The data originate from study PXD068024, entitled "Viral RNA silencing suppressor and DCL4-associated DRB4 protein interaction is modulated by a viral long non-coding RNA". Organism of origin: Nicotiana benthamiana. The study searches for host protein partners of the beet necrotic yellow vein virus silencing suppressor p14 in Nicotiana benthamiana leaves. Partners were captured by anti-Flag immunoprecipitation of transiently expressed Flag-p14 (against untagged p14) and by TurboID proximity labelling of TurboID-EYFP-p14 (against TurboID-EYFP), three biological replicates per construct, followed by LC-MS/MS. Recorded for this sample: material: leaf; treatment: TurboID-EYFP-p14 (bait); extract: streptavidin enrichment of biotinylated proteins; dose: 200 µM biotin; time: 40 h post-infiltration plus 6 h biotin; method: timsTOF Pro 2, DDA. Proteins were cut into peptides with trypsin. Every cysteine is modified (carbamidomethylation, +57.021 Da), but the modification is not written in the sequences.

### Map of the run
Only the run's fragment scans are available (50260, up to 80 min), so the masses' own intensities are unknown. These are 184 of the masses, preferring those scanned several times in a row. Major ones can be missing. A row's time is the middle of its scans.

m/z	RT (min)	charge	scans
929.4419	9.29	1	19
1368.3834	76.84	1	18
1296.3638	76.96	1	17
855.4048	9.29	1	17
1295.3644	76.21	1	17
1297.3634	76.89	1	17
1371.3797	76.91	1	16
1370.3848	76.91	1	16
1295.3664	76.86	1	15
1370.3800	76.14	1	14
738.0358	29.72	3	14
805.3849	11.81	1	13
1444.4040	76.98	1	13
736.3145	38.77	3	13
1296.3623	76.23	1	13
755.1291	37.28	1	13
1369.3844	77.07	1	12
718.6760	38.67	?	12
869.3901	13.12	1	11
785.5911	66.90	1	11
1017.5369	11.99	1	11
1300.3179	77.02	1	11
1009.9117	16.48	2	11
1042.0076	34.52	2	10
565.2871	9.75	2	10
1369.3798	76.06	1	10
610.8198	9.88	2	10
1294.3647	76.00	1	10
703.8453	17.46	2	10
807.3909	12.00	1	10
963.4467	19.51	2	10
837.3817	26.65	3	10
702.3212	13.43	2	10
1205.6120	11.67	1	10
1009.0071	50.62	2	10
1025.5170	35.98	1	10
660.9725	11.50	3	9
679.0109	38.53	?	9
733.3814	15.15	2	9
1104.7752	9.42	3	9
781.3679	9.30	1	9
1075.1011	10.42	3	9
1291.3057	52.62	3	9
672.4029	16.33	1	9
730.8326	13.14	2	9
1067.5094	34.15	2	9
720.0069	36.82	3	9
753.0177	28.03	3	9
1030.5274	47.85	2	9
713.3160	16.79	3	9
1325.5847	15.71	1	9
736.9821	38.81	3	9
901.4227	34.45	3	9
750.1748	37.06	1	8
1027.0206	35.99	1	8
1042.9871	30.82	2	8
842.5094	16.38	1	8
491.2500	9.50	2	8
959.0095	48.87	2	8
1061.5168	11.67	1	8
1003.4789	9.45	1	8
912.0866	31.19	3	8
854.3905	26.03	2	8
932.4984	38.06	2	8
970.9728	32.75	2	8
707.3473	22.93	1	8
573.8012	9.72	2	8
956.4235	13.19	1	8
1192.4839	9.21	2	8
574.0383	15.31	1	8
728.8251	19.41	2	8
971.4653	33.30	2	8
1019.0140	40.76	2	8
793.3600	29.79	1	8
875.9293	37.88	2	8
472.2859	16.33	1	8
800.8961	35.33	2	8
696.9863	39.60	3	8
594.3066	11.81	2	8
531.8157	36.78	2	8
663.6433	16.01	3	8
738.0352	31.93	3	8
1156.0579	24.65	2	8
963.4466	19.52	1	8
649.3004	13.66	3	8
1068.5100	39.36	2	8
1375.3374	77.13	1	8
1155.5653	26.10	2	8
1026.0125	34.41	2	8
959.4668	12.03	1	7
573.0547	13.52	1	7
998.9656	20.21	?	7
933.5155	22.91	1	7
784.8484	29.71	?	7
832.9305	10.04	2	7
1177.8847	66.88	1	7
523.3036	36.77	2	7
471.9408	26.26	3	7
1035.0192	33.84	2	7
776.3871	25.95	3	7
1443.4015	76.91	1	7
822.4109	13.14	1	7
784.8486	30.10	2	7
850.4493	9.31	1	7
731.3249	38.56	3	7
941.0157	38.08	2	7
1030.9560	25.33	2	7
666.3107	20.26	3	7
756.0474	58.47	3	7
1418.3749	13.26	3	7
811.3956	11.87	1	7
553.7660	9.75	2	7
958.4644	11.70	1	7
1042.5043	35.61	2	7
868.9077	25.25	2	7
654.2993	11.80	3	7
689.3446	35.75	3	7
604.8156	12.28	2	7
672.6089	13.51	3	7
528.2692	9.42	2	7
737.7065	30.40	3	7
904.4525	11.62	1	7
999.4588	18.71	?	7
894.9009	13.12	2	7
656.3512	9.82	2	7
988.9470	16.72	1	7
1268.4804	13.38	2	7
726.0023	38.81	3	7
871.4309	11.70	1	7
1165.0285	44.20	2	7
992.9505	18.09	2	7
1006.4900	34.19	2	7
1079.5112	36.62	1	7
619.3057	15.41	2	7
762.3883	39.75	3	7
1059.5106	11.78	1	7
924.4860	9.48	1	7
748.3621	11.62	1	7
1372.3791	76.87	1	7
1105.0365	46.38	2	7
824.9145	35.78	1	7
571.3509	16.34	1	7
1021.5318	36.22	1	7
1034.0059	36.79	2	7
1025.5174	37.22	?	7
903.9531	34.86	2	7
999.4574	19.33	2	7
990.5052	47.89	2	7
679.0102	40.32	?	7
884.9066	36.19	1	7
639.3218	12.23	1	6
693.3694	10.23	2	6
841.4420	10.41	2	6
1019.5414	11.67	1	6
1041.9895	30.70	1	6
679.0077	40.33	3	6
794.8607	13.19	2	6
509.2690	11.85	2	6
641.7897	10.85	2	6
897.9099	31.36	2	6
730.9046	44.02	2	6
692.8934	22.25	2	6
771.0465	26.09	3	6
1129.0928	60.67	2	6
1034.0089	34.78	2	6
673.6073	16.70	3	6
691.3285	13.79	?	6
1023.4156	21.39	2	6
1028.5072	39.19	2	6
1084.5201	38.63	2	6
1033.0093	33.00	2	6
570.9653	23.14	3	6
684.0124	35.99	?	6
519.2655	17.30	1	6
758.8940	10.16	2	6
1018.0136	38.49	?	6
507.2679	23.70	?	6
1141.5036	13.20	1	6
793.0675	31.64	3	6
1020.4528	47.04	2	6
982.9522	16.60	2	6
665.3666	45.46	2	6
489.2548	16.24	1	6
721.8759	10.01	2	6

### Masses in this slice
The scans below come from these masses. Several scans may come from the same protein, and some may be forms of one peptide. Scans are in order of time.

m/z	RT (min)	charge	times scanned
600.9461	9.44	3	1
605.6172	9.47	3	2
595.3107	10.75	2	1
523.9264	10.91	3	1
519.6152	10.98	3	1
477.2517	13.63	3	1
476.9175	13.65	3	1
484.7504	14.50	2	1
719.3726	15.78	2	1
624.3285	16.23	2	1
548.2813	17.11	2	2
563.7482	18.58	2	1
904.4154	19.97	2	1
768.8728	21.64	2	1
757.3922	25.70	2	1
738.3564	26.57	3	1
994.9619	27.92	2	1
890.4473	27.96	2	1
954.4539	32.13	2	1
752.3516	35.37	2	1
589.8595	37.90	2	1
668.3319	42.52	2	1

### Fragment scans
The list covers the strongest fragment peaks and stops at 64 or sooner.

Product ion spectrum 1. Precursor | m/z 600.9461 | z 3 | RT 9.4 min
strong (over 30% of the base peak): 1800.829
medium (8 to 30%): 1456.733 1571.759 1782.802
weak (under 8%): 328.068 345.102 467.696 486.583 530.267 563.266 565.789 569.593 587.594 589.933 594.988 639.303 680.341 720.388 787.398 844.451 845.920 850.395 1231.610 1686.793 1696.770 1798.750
Top candidate: NDDPQTASRPWDKDR (prob. 99%)
Protein: a variant or close relative of 3-oxoacyl-[acyl-carrier-protein] synthase I, chloroplastic (LOC104246986, A0A1U7YQU4, Nicotiana sylvestris)
Annotated peaks: 1800.829: precursor | 1456.733: y12 | 1571.759: y13 | 1231.610: y10 | 1686.793: y14 | 680.341: y11^2 | 345.102: b3 | 530.267: y8^2 | 565.789: y9^2

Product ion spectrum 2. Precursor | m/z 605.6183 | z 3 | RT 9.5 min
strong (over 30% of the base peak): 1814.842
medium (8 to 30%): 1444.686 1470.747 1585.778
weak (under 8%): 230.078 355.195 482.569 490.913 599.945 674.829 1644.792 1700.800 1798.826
Top candidate: NDDPQTASRPWDKER (prob. 60%) / another sequence or form (prob. 40%)
Protein: 3-oxoacyl-[acyl-carrier-protein] synthase I, chloroplastic (LOC104246986, A0A1U7YQU4, Nicotiana sylvestris), if the peptide is right
Annotated peaks: 1814.842: precursor | 1470.747: y12 | 1585.778: y13 | 599.945: precursor-NH3^3 | 1700.800: y14 | 230.078: b2

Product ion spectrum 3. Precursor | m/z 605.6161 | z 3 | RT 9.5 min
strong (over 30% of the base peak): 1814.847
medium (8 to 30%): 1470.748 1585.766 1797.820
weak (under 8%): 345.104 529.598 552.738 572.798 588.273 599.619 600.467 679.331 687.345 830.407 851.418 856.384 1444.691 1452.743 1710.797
Top candidate: NDDPQTASRPWDKER (prob. 90%)
Protein: 3-oxoacyl-[acyl-carrier-protein] synthase I, chloroplastic (LOC104246986, A0A1U7YQU4, Nicotiana sylvestris)
Annotated peaks: 1814.847: precursor | 1470.748: y12 | 1585.766: y13 | 1452.743: y12-H2O | 830.407: y6 | 599.619: precursor-H2O^3 | 572.798: y9^2 | 345.104: b3 | 687.345: y11^2

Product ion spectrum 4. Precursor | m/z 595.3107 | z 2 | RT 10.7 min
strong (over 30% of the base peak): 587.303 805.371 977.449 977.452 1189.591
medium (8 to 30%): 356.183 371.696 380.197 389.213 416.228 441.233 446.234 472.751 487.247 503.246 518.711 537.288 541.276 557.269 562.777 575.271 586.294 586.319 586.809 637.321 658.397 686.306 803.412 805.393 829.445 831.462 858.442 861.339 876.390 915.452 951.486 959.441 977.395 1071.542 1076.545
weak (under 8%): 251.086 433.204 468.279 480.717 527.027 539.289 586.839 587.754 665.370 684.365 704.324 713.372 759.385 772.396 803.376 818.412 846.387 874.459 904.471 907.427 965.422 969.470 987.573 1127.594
Top candidate: unassigned

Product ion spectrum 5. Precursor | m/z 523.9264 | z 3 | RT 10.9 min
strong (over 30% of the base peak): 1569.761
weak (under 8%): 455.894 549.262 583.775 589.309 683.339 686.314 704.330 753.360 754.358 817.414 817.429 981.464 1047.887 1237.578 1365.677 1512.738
Top candidate: GFKAEGYIDGKNDR (prob. 99%)
Protein: a variant or close relative of 3-oxoacyl-[acyl-carrier-protein] synthase I, chloroplastic (LOC104246986, A0A1U7YQU4, Nicotiana sylvestris)
Annotated peaks: 1569.761: precursor | 1237.578: y11 | 704.330: y6 | 589.309: y5 | 1365.677: y12 | 683.339: y12^2 | 1512.738: y13 | 455.894: y12^3 | 583.775: y10^2 | 817.414: y7 | 981.464: b9 | 753.360: b7 | 686.314: y6-H2O

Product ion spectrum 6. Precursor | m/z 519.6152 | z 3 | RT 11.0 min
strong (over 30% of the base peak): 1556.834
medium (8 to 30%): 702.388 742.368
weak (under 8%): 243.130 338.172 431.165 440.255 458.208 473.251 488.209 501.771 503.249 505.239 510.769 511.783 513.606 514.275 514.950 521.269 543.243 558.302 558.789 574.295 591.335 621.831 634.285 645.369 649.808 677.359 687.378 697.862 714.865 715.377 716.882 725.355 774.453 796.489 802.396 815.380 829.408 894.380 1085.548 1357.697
Top candidate: KALENADLGGDRLGK (prob. 99%)
Protein: 3-oxoacyl-[acyl-carrier-protein] synthase I, chloroplastic (LOC104246986, A0A1U7YQU4, Nicotiana sylvestris)
Annotated peaks: 1556.834: precursor | 702.388: y7 | 742.368: b7 | 1357.697: y13 | 725.355: b7-NH3 | 714.865: y14^2 | 645.369: y6 | 513.606: precursor-H2O^3 | 677.359: b13^2 | 558.302: y11^2

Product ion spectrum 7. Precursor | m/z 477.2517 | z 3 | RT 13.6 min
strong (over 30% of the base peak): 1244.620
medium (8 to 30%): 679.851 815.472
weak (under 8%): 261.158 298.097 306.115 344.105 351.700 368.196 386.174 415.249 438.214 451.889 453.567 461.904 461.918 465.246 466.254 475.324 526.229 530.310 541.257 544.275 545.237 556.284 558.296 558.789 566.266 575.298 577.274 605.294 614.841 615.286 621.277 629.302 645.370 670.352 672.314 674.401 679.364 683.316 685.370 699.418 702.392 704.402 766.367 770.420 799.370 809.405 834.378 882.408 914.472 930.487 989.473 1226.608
Top candidate: ALENADLGGDRLGK isolated at M+1 (prob. 95%)
Protein: 3-oxoacyl-[acyl-carrier-protein] synthase I, chloroplastic (LOC104246986, A0A1U7YQU4, Nicotiana sylvestris)
Annotated peaks: 1244.620: y12 | 815.472: y8 | 558.296: y11^2 | 1226.608: y12-H2O | 679.364: y13^2 | 351.700: y7^2 | 702.392: y7 | 930.487: y9 | 670.352: y13-H2O^2 | 685.370: y7-NH3 | 645.370: y6 | 766.367: b8-H2O

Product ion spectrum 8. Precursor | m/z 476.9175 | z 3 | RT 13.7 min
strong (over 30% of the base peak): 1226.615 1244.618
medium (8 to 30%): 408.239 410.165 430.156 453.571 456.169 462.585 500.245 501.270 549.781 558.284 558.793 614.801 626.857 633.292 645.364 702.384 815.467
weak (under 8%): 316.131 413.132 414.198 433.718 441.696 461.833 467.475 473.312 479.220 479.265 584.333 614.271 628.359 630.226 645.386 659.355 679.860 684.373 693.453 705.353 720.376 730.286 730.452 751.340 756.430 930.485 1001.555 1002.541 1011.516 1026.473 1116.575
Compared with scan 6, this peptide measures about 128.09 Da lighter. Shared peaks include scan 6's y6 and y7. Moved by the same mass: that scan's b7 to 614.271 (b6 here).
Top candidate: ALENADLGGDRLGK (prob. 99%)
Protein: 3-oxoacyl-[acyl-carrier-protein] synthase I, chloroplastic (LOC104246986, A0A1U7YQU4, Nicotiana sylvestris)
Annotated peaks: 1244.618: y12 | 1226.615: y12-H2O | 702.384: y7 | 501.270: y10^2 | 408.239: y8^2 | 549.781: y11-NH3^2 | 558.284: y11^2 | 645.364: y6 | 815.467: y8 | 430.156: internal ENAD | 684.373: y7-H2O | 473.312: y4 | 414.198: internal NADL | 930.485: y9 | 614.271: b6

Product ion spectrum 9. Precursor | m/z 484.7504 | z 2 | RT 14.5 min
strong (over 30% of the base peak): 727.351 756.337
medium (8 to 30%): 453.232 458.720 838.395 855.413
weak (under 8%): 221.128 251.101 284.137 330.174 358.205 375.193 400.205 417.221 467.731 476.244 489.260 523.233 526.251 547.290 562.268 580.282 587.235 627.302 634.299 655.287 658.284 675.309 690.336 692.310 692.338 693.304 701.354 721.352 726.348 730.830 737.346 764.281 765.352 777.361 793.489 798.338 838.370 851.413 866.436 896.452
Top candidate: LQFYQNR (prob. 70%) / another sequence or form (prob. 30%)
Annotated peaks: 727.351: y5 | 855.413: y6 | 838.395: y6-NH3 | 777.361: b6-NH3 | 580.282: y4 | 476.244: precursor-NH3^2 | 417.221: y3

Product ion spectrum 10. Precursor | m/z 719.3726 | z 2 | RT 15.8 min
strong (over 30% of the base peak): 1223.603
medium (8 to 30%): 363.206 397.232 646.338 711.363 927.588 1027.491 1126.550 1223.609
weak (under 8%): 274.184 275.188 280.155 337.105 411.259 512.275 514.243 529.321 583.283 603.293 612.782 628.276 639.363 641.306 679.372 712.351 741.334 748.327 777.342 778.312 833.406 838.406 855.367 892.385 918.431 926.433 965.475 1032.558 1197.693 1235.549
Top candidate: TLPVTVDEHGDVR (prob. 99%)
Protein: SNW/SKI-interacting protein-like (LOC104225855, A0A1U7WN00, Nicotiana sylvestris)
Annotated peaks: 1223.603: y11 | 1126.550: y10 | 1027.491: y9 | 512.275: internal PVTVD | 514.243: y9^2 | 712.351: y6 | 411.259: b4 | 603.293: y11-H2O^2 | 926.433: y8 | 274.184: y2 | 583.283: y5

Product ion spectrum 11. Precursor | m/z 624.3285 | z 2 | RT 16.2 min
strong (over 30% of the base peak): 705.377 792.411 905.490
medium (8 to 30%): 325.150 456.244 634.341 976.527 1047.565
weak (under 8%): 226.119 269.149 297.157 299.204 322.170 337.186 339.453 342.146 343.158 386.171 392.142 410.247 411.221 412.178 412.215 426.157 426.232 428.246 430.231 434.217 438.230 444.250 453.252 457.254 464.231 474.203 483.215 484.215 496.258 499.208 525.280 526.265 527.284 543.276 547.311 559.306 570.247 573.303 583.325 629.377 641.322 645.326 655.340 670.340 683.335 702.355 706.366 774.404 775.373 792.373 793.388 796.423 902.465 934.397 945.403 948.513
Top candidate: EAAALSASIADTK (prob. 99%)
Protein: Heme-binding protein 2 (LOC104226016, A0A1U7W877, Nicotiana sylvestris)
Annotated peaks: 792.411: y8 | 705.377: y7 | 905.490: y9 | 1047.565: y11 | 325.150: b4-H2O | 976.527: y10 | 456.244: b5 | 634.341: y6 | 547.311: y5 | 683.335: b8-H2O | 343.158: b4 | 774.404: y8-H2O | 543.276: b6 | 428.246: a5 | 453.252: y9^2 | 434.217: y4 | 444.250: y9-H2O^2 | 438.230: b5-H2O | 796.423: b9-H2O | 775.373: y8-NH3

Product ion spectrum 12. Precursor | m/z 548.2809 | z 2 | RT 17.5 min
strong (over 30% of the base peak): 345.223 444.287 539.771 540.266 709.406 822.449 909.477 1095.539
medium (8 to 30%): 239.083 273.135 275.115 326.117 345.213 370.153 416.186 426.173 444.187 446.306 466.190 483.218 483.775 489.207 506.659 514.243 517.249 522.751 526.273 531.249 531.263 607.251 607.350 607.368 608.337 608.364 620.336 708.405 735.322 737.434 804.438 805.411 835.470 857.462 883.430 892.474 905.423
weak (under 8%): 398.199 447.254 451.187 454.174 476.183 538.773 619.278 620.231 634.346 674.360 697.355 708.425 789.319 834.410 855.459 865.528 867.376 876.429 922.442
Top candidate: WSNTYVAVR (prob. 99%)
Protein: Heme-binding protein 2 (LOC104226016, A0A1U7W877, Nicotiana sylvestris)
Annotated peaks: 909.477: y8 | 822.449: y7 | 539.771: precursor-NH3^2 | 444.287: y4 | 345.223: y3 | 607.350: y5 | 489.207: b4 | 708.405: y6 | 805.411: y7-NH3 | 370.153: b3-H2O | 466.190: internal SNTY | 804.438: y7-H2O

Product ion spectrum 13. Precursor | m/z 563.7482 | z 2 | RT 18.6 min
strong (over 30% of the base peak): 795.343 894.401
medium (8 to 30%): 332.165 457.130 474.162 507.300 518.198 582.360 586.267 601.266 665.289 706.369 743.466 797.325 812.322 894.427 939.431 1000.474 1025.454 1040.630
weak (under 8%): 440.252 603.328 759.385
Top candidate: no confident match

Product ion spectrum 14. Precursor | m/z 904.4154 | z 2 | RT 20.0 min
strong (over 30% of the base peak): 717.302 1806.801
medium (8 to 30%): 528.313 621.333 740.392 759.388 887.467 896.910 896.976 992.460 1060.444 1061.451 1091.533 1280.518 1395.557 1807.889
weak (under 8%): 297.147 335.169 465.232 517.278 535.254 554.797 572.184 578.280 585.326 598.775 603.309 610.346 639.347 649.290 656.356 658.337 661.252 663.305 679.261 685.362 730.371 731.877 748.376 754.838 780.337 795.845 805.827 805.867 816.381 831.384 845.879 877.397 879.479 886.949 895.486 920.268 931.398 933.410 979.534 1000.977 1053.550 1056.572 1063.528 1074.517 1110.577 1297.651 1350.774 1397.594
Top candidate: VVTIDGYEDVPDNDEK (prob. 99%)
Protein: Actinidain (LOC104225040, A0A1U7W4Z0, Nicotiana sylvestris)
Annotated peaks: 717.302: y6 | 1395.557: y12 | 1280.518: y11 | 992.460: b9 | 528.313: b5 | 1091.533: b10 | 1061.451: y9+i | 1060.444: y9 | 585.326: b6 | 845.879: y15-H2O^2 | 748.376: b7 | 816.381: y7 | 754.838: y13^2 | 1063.528: a10 | 730.371: b7-H2O | 931.398: y8

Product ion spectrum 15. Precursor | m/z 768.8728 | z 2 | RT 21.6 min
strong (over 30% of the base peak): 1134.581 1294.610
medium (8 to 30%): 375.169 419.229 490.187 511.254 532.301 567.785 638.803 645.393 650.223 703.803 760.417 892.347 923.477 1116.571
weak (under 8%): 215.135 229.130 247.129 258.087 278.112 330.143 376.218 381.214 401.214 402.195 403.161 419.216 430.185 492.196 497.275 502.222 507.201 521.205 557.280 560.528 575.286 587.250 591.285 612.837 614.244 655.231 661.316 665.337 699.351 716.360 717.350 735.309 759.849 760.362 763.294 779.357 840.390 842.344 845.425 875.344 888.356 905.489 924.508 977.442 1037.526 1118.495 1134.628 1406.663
Top candidate: IECPNYDLIQSGK (prob. 99%)
Protein: Heme-binding protein 2 (LOC104226016, A0A1U7W877, Nicotiana sylvestris)
Annotated peaks: 1294.610: y11 | 1134.581: y10 | 923.477: y8 | 645.393: y6 | 760.417: y7 | 892.347: b7 | 638.803: y11-H2O^2 | 419.229: y4 | 532.301: y5 | 375.169: a3 | 703.803: y12-NH3^2 | 1116.571: y10-H2O | 567.785: y10^2 | 716.360: internal PNYDLI | 401.214: y4-H2O | 760.362: precursor-NH3^2 | 215.135: a2 | 402.195: y4-NH3 | 1037.526: y9 | 278.112: internal NY | 403.161: b3 | 905.489: y8-H2O

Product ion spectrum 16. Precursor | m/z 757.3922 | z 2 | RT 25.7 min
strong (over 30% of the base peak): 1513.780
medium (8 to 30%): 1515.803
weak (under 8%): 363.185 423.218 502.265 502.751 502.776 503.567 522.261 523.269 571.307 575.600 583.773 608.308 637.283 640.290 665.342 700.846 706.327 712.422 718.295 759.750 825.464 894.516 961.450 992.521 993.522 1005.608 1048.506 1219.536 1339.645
Top candidate: LANPDPLRDFAER (prob. 90%)
Protein: Uncharacterized protein LOC104211321 (LOC104211321, A0A1U7UWW7, Nicotiana sylvestris)
Annotated peaks: 502.265: y8^2 | 608.308: b6 | 637.283: y5 | 700.846: y12^2 | 665.342: y11^2 | 993.522: b9+i | 992.521: b9 | 1339.645: b12 | 522.261: y4

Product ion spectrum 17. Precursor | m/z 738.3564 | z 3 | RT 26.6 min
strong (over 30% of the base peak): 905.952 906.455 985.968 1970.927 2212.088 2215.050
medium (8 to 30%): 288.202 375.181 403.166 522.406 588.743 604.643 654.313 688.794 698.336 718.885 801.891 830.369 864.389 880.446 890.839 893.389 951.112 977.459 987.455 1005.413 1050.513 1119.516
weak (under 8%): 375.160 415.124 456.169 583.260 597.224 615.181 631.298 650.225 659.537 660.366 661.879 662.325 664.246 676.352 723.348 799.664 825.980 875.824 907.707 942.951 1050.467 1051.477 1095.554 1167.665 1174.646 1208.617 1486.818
Against scan 15, the neutral mass is about 676.32 Da heavier. Shared peaks include scan 15's b3. Shifted by that mass, divided by the ion's charge: that scan's y4 to 1095.554 (y9 here), y5 to 1208.617 (y10 here), y10^2 to 905.952 (y15^2 here), y11 to 1970.927 (y16 here).
Top candidate: IECPNYDLIQSGKDYEIR (prob. 90%)
Protein: Heme-binding protein 2 (LOC104226016, A0A1U7W877, Nicotiana sylvestris)
Annotated peaks: 906.455: y15^2+i | 905.952: y15^2 | 985.968: y16^2 | 1970.927: y16 | 403.166: b3 | 718.885: y12^2 | 977.459: y16-NH3^2 | 288.202: y2 | 880.446: y7 | 597.224: b5-NH3 | 1095.554: y9 | 1208.617: y10

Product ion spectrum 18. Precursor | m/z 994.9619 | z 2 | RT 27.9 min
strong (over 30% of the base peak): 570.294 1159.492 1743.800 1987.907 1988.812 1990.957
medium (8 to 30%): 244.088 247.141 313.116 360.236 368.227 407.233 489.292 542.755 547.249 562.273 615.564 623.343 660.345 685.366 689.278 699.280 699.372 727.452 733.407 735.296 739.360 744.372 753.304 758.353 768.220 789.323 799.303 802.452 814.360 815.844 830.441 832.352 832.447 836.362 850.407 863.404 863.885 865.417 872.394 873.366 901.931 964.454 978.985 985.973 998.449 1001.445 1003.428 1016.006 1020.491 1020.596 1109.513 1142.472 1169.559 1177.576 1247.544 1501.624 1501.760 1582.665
Top candidate: FVIQN[+0.9840]GGIDTEEDYPYK (prob. 80%) / another sequence or form (prob. 20%)
Protein: Actinidain (LOC104225040, A0A1U7W4Z0, Nicotiana sylvestris), if the peptide is right
Annotated peaks: 570.294: y4 | 1159.492: y9 | 247.141: b2 | 407.233: y3 | 985.973: precursor-H2O^2 | 1501.624: y13 | 830.441: b8 | 814.360: y6 | 660.345: b6 | 1582.665: b14 | 1142.472: y9-NH3

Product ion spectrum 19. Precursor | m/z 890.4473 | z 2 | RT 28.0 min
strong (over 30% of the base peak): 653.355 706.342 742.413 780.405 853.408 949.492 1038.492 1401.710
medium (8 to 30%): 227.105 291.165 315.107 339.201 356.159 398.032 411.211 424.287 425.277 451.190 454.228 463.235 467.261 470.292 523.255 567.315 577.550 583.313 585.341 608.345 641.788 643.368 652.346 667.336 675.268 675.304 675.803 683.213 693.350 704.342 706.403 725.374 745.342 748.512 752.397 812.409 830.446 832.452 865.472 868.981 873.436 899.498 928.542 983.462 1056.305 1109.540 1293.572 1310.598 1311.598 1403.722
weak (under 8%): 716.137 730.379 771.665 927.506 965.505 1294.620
Top candidate: GVSLLNSAGQFGDASSAAK (prob. 90%)
Protein: Pheophytinase, chloroplastic (LOC104215975, A0A1U7VH42, Nicotiana sylvestris)
Annotated peaks: 742.413: b8 | 706.342: y8 | 853.408: y9 | 653.355: b7-H2O | 1038.492: y11 | 470.292: b5 | 1311.598: y14+i | 812.409: y17^2 | 725.374: b8-NH3 | 1109.540: y12 | 567.315: b6-NH3 | 1310.598: y14 | 339.201: b4-H2O | 899.498: a10 | 1293.572: y14-NH3 | 927.506: b10

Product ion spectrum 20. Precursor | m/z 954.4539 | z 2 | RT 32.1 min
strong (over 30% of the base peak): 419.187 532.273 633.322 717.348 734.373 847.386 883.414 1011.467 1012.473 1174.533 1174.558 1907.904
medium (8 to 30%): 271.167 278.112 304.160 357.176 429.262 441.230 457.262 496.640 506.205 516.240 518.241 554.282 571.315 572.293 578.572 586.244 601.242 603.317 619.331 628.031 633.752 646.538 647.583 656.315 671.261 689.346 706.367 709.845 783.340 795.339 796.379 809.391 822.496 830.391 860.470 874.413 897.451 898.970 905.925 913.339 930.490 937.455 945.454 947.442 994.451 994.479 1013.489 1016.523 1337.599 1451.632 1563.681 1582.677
Top candidate: TLLENYYQSYTLDER (prob. 99%)
Protein: Scarecrow-like transcription factor PAT1 (LOC104249578, A0A1U7YQT4, Nicotiana sylvestris)
Annotated peaks: 883.414: y7 | 1174.533: y9 | 1907.904: precursor | 734.373: b6 | 532.273: y4 | 1012.473: y8+i | 633.322: y5 | 1011.467: y8 | 419.187: y3 | 847.386: y13^2 | 717.348: b6-NH3 | 357.176: internal LEN | 945.454: precursor-H2O^2 | 1337.599: y10 | 994.451: y8-NH3 | 796.379: y6 | 1563.681: y12-NH3 | 554.282: b5-NH3 | 304.160: y2 | 457.262: b4 | 278.112: internal NY | 897.451: b7 | 571.315: b5 | 1451.632: y11

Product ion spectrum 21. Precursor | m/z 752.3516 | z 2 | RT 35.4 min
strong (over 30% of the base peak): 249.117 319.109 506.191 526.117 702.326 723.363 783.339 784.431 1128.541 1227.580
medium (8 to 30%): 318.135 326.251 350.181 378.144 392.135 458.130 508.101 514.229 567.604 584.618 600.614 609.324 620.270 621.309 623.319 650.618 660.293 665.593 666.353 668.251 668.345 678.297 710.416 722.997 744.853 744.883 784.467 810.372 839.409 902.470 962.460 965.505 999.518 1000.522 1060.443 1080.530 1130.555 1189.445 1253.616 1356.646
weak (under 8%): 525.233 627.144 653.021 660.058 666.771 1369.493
Top candidate: FEFDEIGGGEYLK (prob. 99%)
Protein: Synaptotagmin-5 (LOC107770041, A0A1S3XXV8, Nicotiana tabacum)
Annotated peaks: 723.363: y7 | 1227.580: y11 | 666.353: y6 | 965.505: y9 | 668.251: b5 | 1080.530: y10 | 609.324: y5 | 1356.646: y12

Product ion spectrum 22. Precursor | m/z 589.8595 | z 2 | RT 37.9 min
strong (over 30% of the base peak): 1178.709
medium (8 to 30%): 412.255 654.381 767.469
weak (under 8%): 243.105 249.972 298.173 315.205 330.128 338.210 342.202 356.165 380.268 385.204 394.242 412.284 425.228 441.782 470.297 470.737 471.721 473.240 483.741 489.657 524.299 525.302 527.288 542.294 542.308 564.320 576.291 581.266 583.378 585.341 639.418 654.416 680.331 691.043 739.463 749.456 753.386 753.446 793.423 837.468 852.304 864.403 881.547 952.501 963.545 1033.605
Top candidate: [+42.0106]-AALKDLLPPAK (prob. 99%)
Protein: SNW/SKI-interacting protein-like (LOC104225855, A0A1U7WN00, Nicotiana sylvestris)
Annotated peaks: 1178.709: precursor | 412.255: y4 | 654.381: b6 | 767.469: b7 | 753.446: y7 | 881.547: y8 | 342.202: internal DLL | 470.297: internal LKDL | 315.205: y3 | 394.242: y4-H2O | 749.456: b7-H2O | 298.173: b3

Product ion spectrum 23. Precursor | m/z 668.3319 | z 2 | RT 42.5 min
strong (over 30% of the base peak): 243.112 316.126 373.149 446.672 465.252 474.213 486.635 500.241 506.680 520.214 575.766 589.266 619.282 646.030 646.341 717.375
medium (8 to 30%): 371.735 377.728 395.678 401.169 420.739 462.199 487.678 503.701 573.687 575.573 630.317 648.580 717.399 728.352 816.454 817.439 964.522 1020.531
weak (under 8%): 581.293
Top candidate: [-17.0265]-QFGGFVADVDVAK (prob. 90%)
Protein: Heme-binding protein 2 (LOC104226016, A0A1U7W877, Nicotiana sylvestris)
Annotated peaks: 717.375: y7 | 373.149: b4 | 646.341: y6 | 520.214: b5 | 316.126: b3 | 619.282: b6 | 1020.531: y10 | 816.454: y8

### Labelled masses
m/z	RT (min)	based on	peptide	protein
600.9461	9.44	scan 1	NDDPQTASRPWDKDR	a variant or close relative of 3-oxoacyl-[acyl-carrier-protein] synthase I, chloroplastic (A0A1U7YQU4)
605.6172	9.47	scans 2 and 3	NDDPQTASRPWDKER	3-oxoacyl-[acyl-carrier-protein] synthase I, chloroplastic (A0A1U7YQU4)
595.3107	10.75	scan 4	unlabelled	-
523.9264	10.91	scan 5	GFKAEGYIDGKNDR	a variant or close relative of 3-oxoacyl-[acyl-carrier-protein] synthase I, chloroplastic (A0A1U7YQU4)
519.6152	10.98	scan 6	KALENADLGGDRLGK	3-oxoacyl-[acyl-carrier-protein] synthase I, chloroplastic (A0A1U7YQU4)
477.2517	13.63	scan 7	ALENADLGGDRLGK isolated at M+1	3-oxoacyl-[acyl-carrier-protein] synthase I, chloroplastic (A0A1U7YQU4)
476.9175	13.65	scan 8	ALENADLGGDRLGK	3-oxoacyl-[acyl-carrier-protein] synthase I, chloroplastic (A0A1U7YQU4)
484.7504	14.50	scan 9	LQFYQNR (uncertain)	-
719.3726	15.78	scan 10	TLPVTVDEHGDVR	SNW/SKI-interacting protein-like (A0A1U7WN00)
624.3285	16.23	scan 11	EAAALSASIADTK	Heme-binding protein 2 (A0A1U7W877)
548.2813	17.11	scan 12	WSNTYVAVR	Heme-binding protein 2 (A0A1U7W877)
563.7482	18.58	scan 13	unlabelled	-
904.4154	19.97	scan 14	VVTIDGYEDVPDNDEK	Actinidain (A0A1U7W4Z0)
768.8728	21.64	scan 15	IECPNYDLIQSGK	Heme-binding protein 2 (A0A1U7W877)
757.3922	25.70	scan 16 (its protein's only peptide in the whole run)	LANPDPLRDFAER	Uncharacterized protein LOC104211321 (A0A1U7UWW7) (rests on one peptide)
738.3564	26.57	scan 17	IECPNYDLIQSGKDYEIR	Heme-binding protein 2 (A0A1U7W877)
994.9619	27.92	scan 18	FVIQN[+0.9840]GGIDTEEDYPYK (uncertain)	Actinidain (A0A1U7W4Z0), if the peptide is right
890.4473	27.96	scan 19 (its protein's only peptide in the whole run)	GVSLLNSAGQFGDASSAAK	Pheophytinase, chloroplastic (A0A1U7VH42) (rests on one peptide)
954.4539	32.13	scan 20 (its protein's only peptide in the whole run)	TLLENYYQSYTLDER	Scarecrow-like transcription factor PAT1 (A0A1U7YQT4) (rests on one peptide)
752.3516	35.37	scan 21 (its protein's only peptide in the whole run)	FEFDEIGGGEYLK	Synaptotagmin-5 (A0A1S3XXV8) (rests on one peptide)
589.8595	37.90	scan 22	[+42.0106]-AALKDLLPPAK	SNW/SKI-interacting protein-like (A0A1U7WN00)
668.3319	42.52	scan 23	[-17.0265]-QFGGFVADVDVAK	Heme-binding protein 2 (A0A1U7W877)

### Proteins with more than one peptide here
- Scans 1, 3, 5, 6, 7 and 8: 5 peptides of 3-oxoacyl-[acyl-carrier-protein] synthase I, chloroplastic (LOC104246986, A0A1U7YQU4, Nicotiana sylvestris) or of its close relatives. Scan 2 may belong here too.
- Scans 10 and 22: 2 peptides of SNW/SKI-interacting protein-like (LOC104225855, A0A1U7WN00, Nicotiana sylvestris). These scans cover residues 2-12 and 94-106 of its 592 residues.
- Scans 11, 12, 15, 17 and 23: 5 peptides of Heme-binding protein 2 (LOC104226016, A0A1U7W877, Nicotiana sylvestris). These scans cover residues 45-62 and 152-186 of its 233 residues.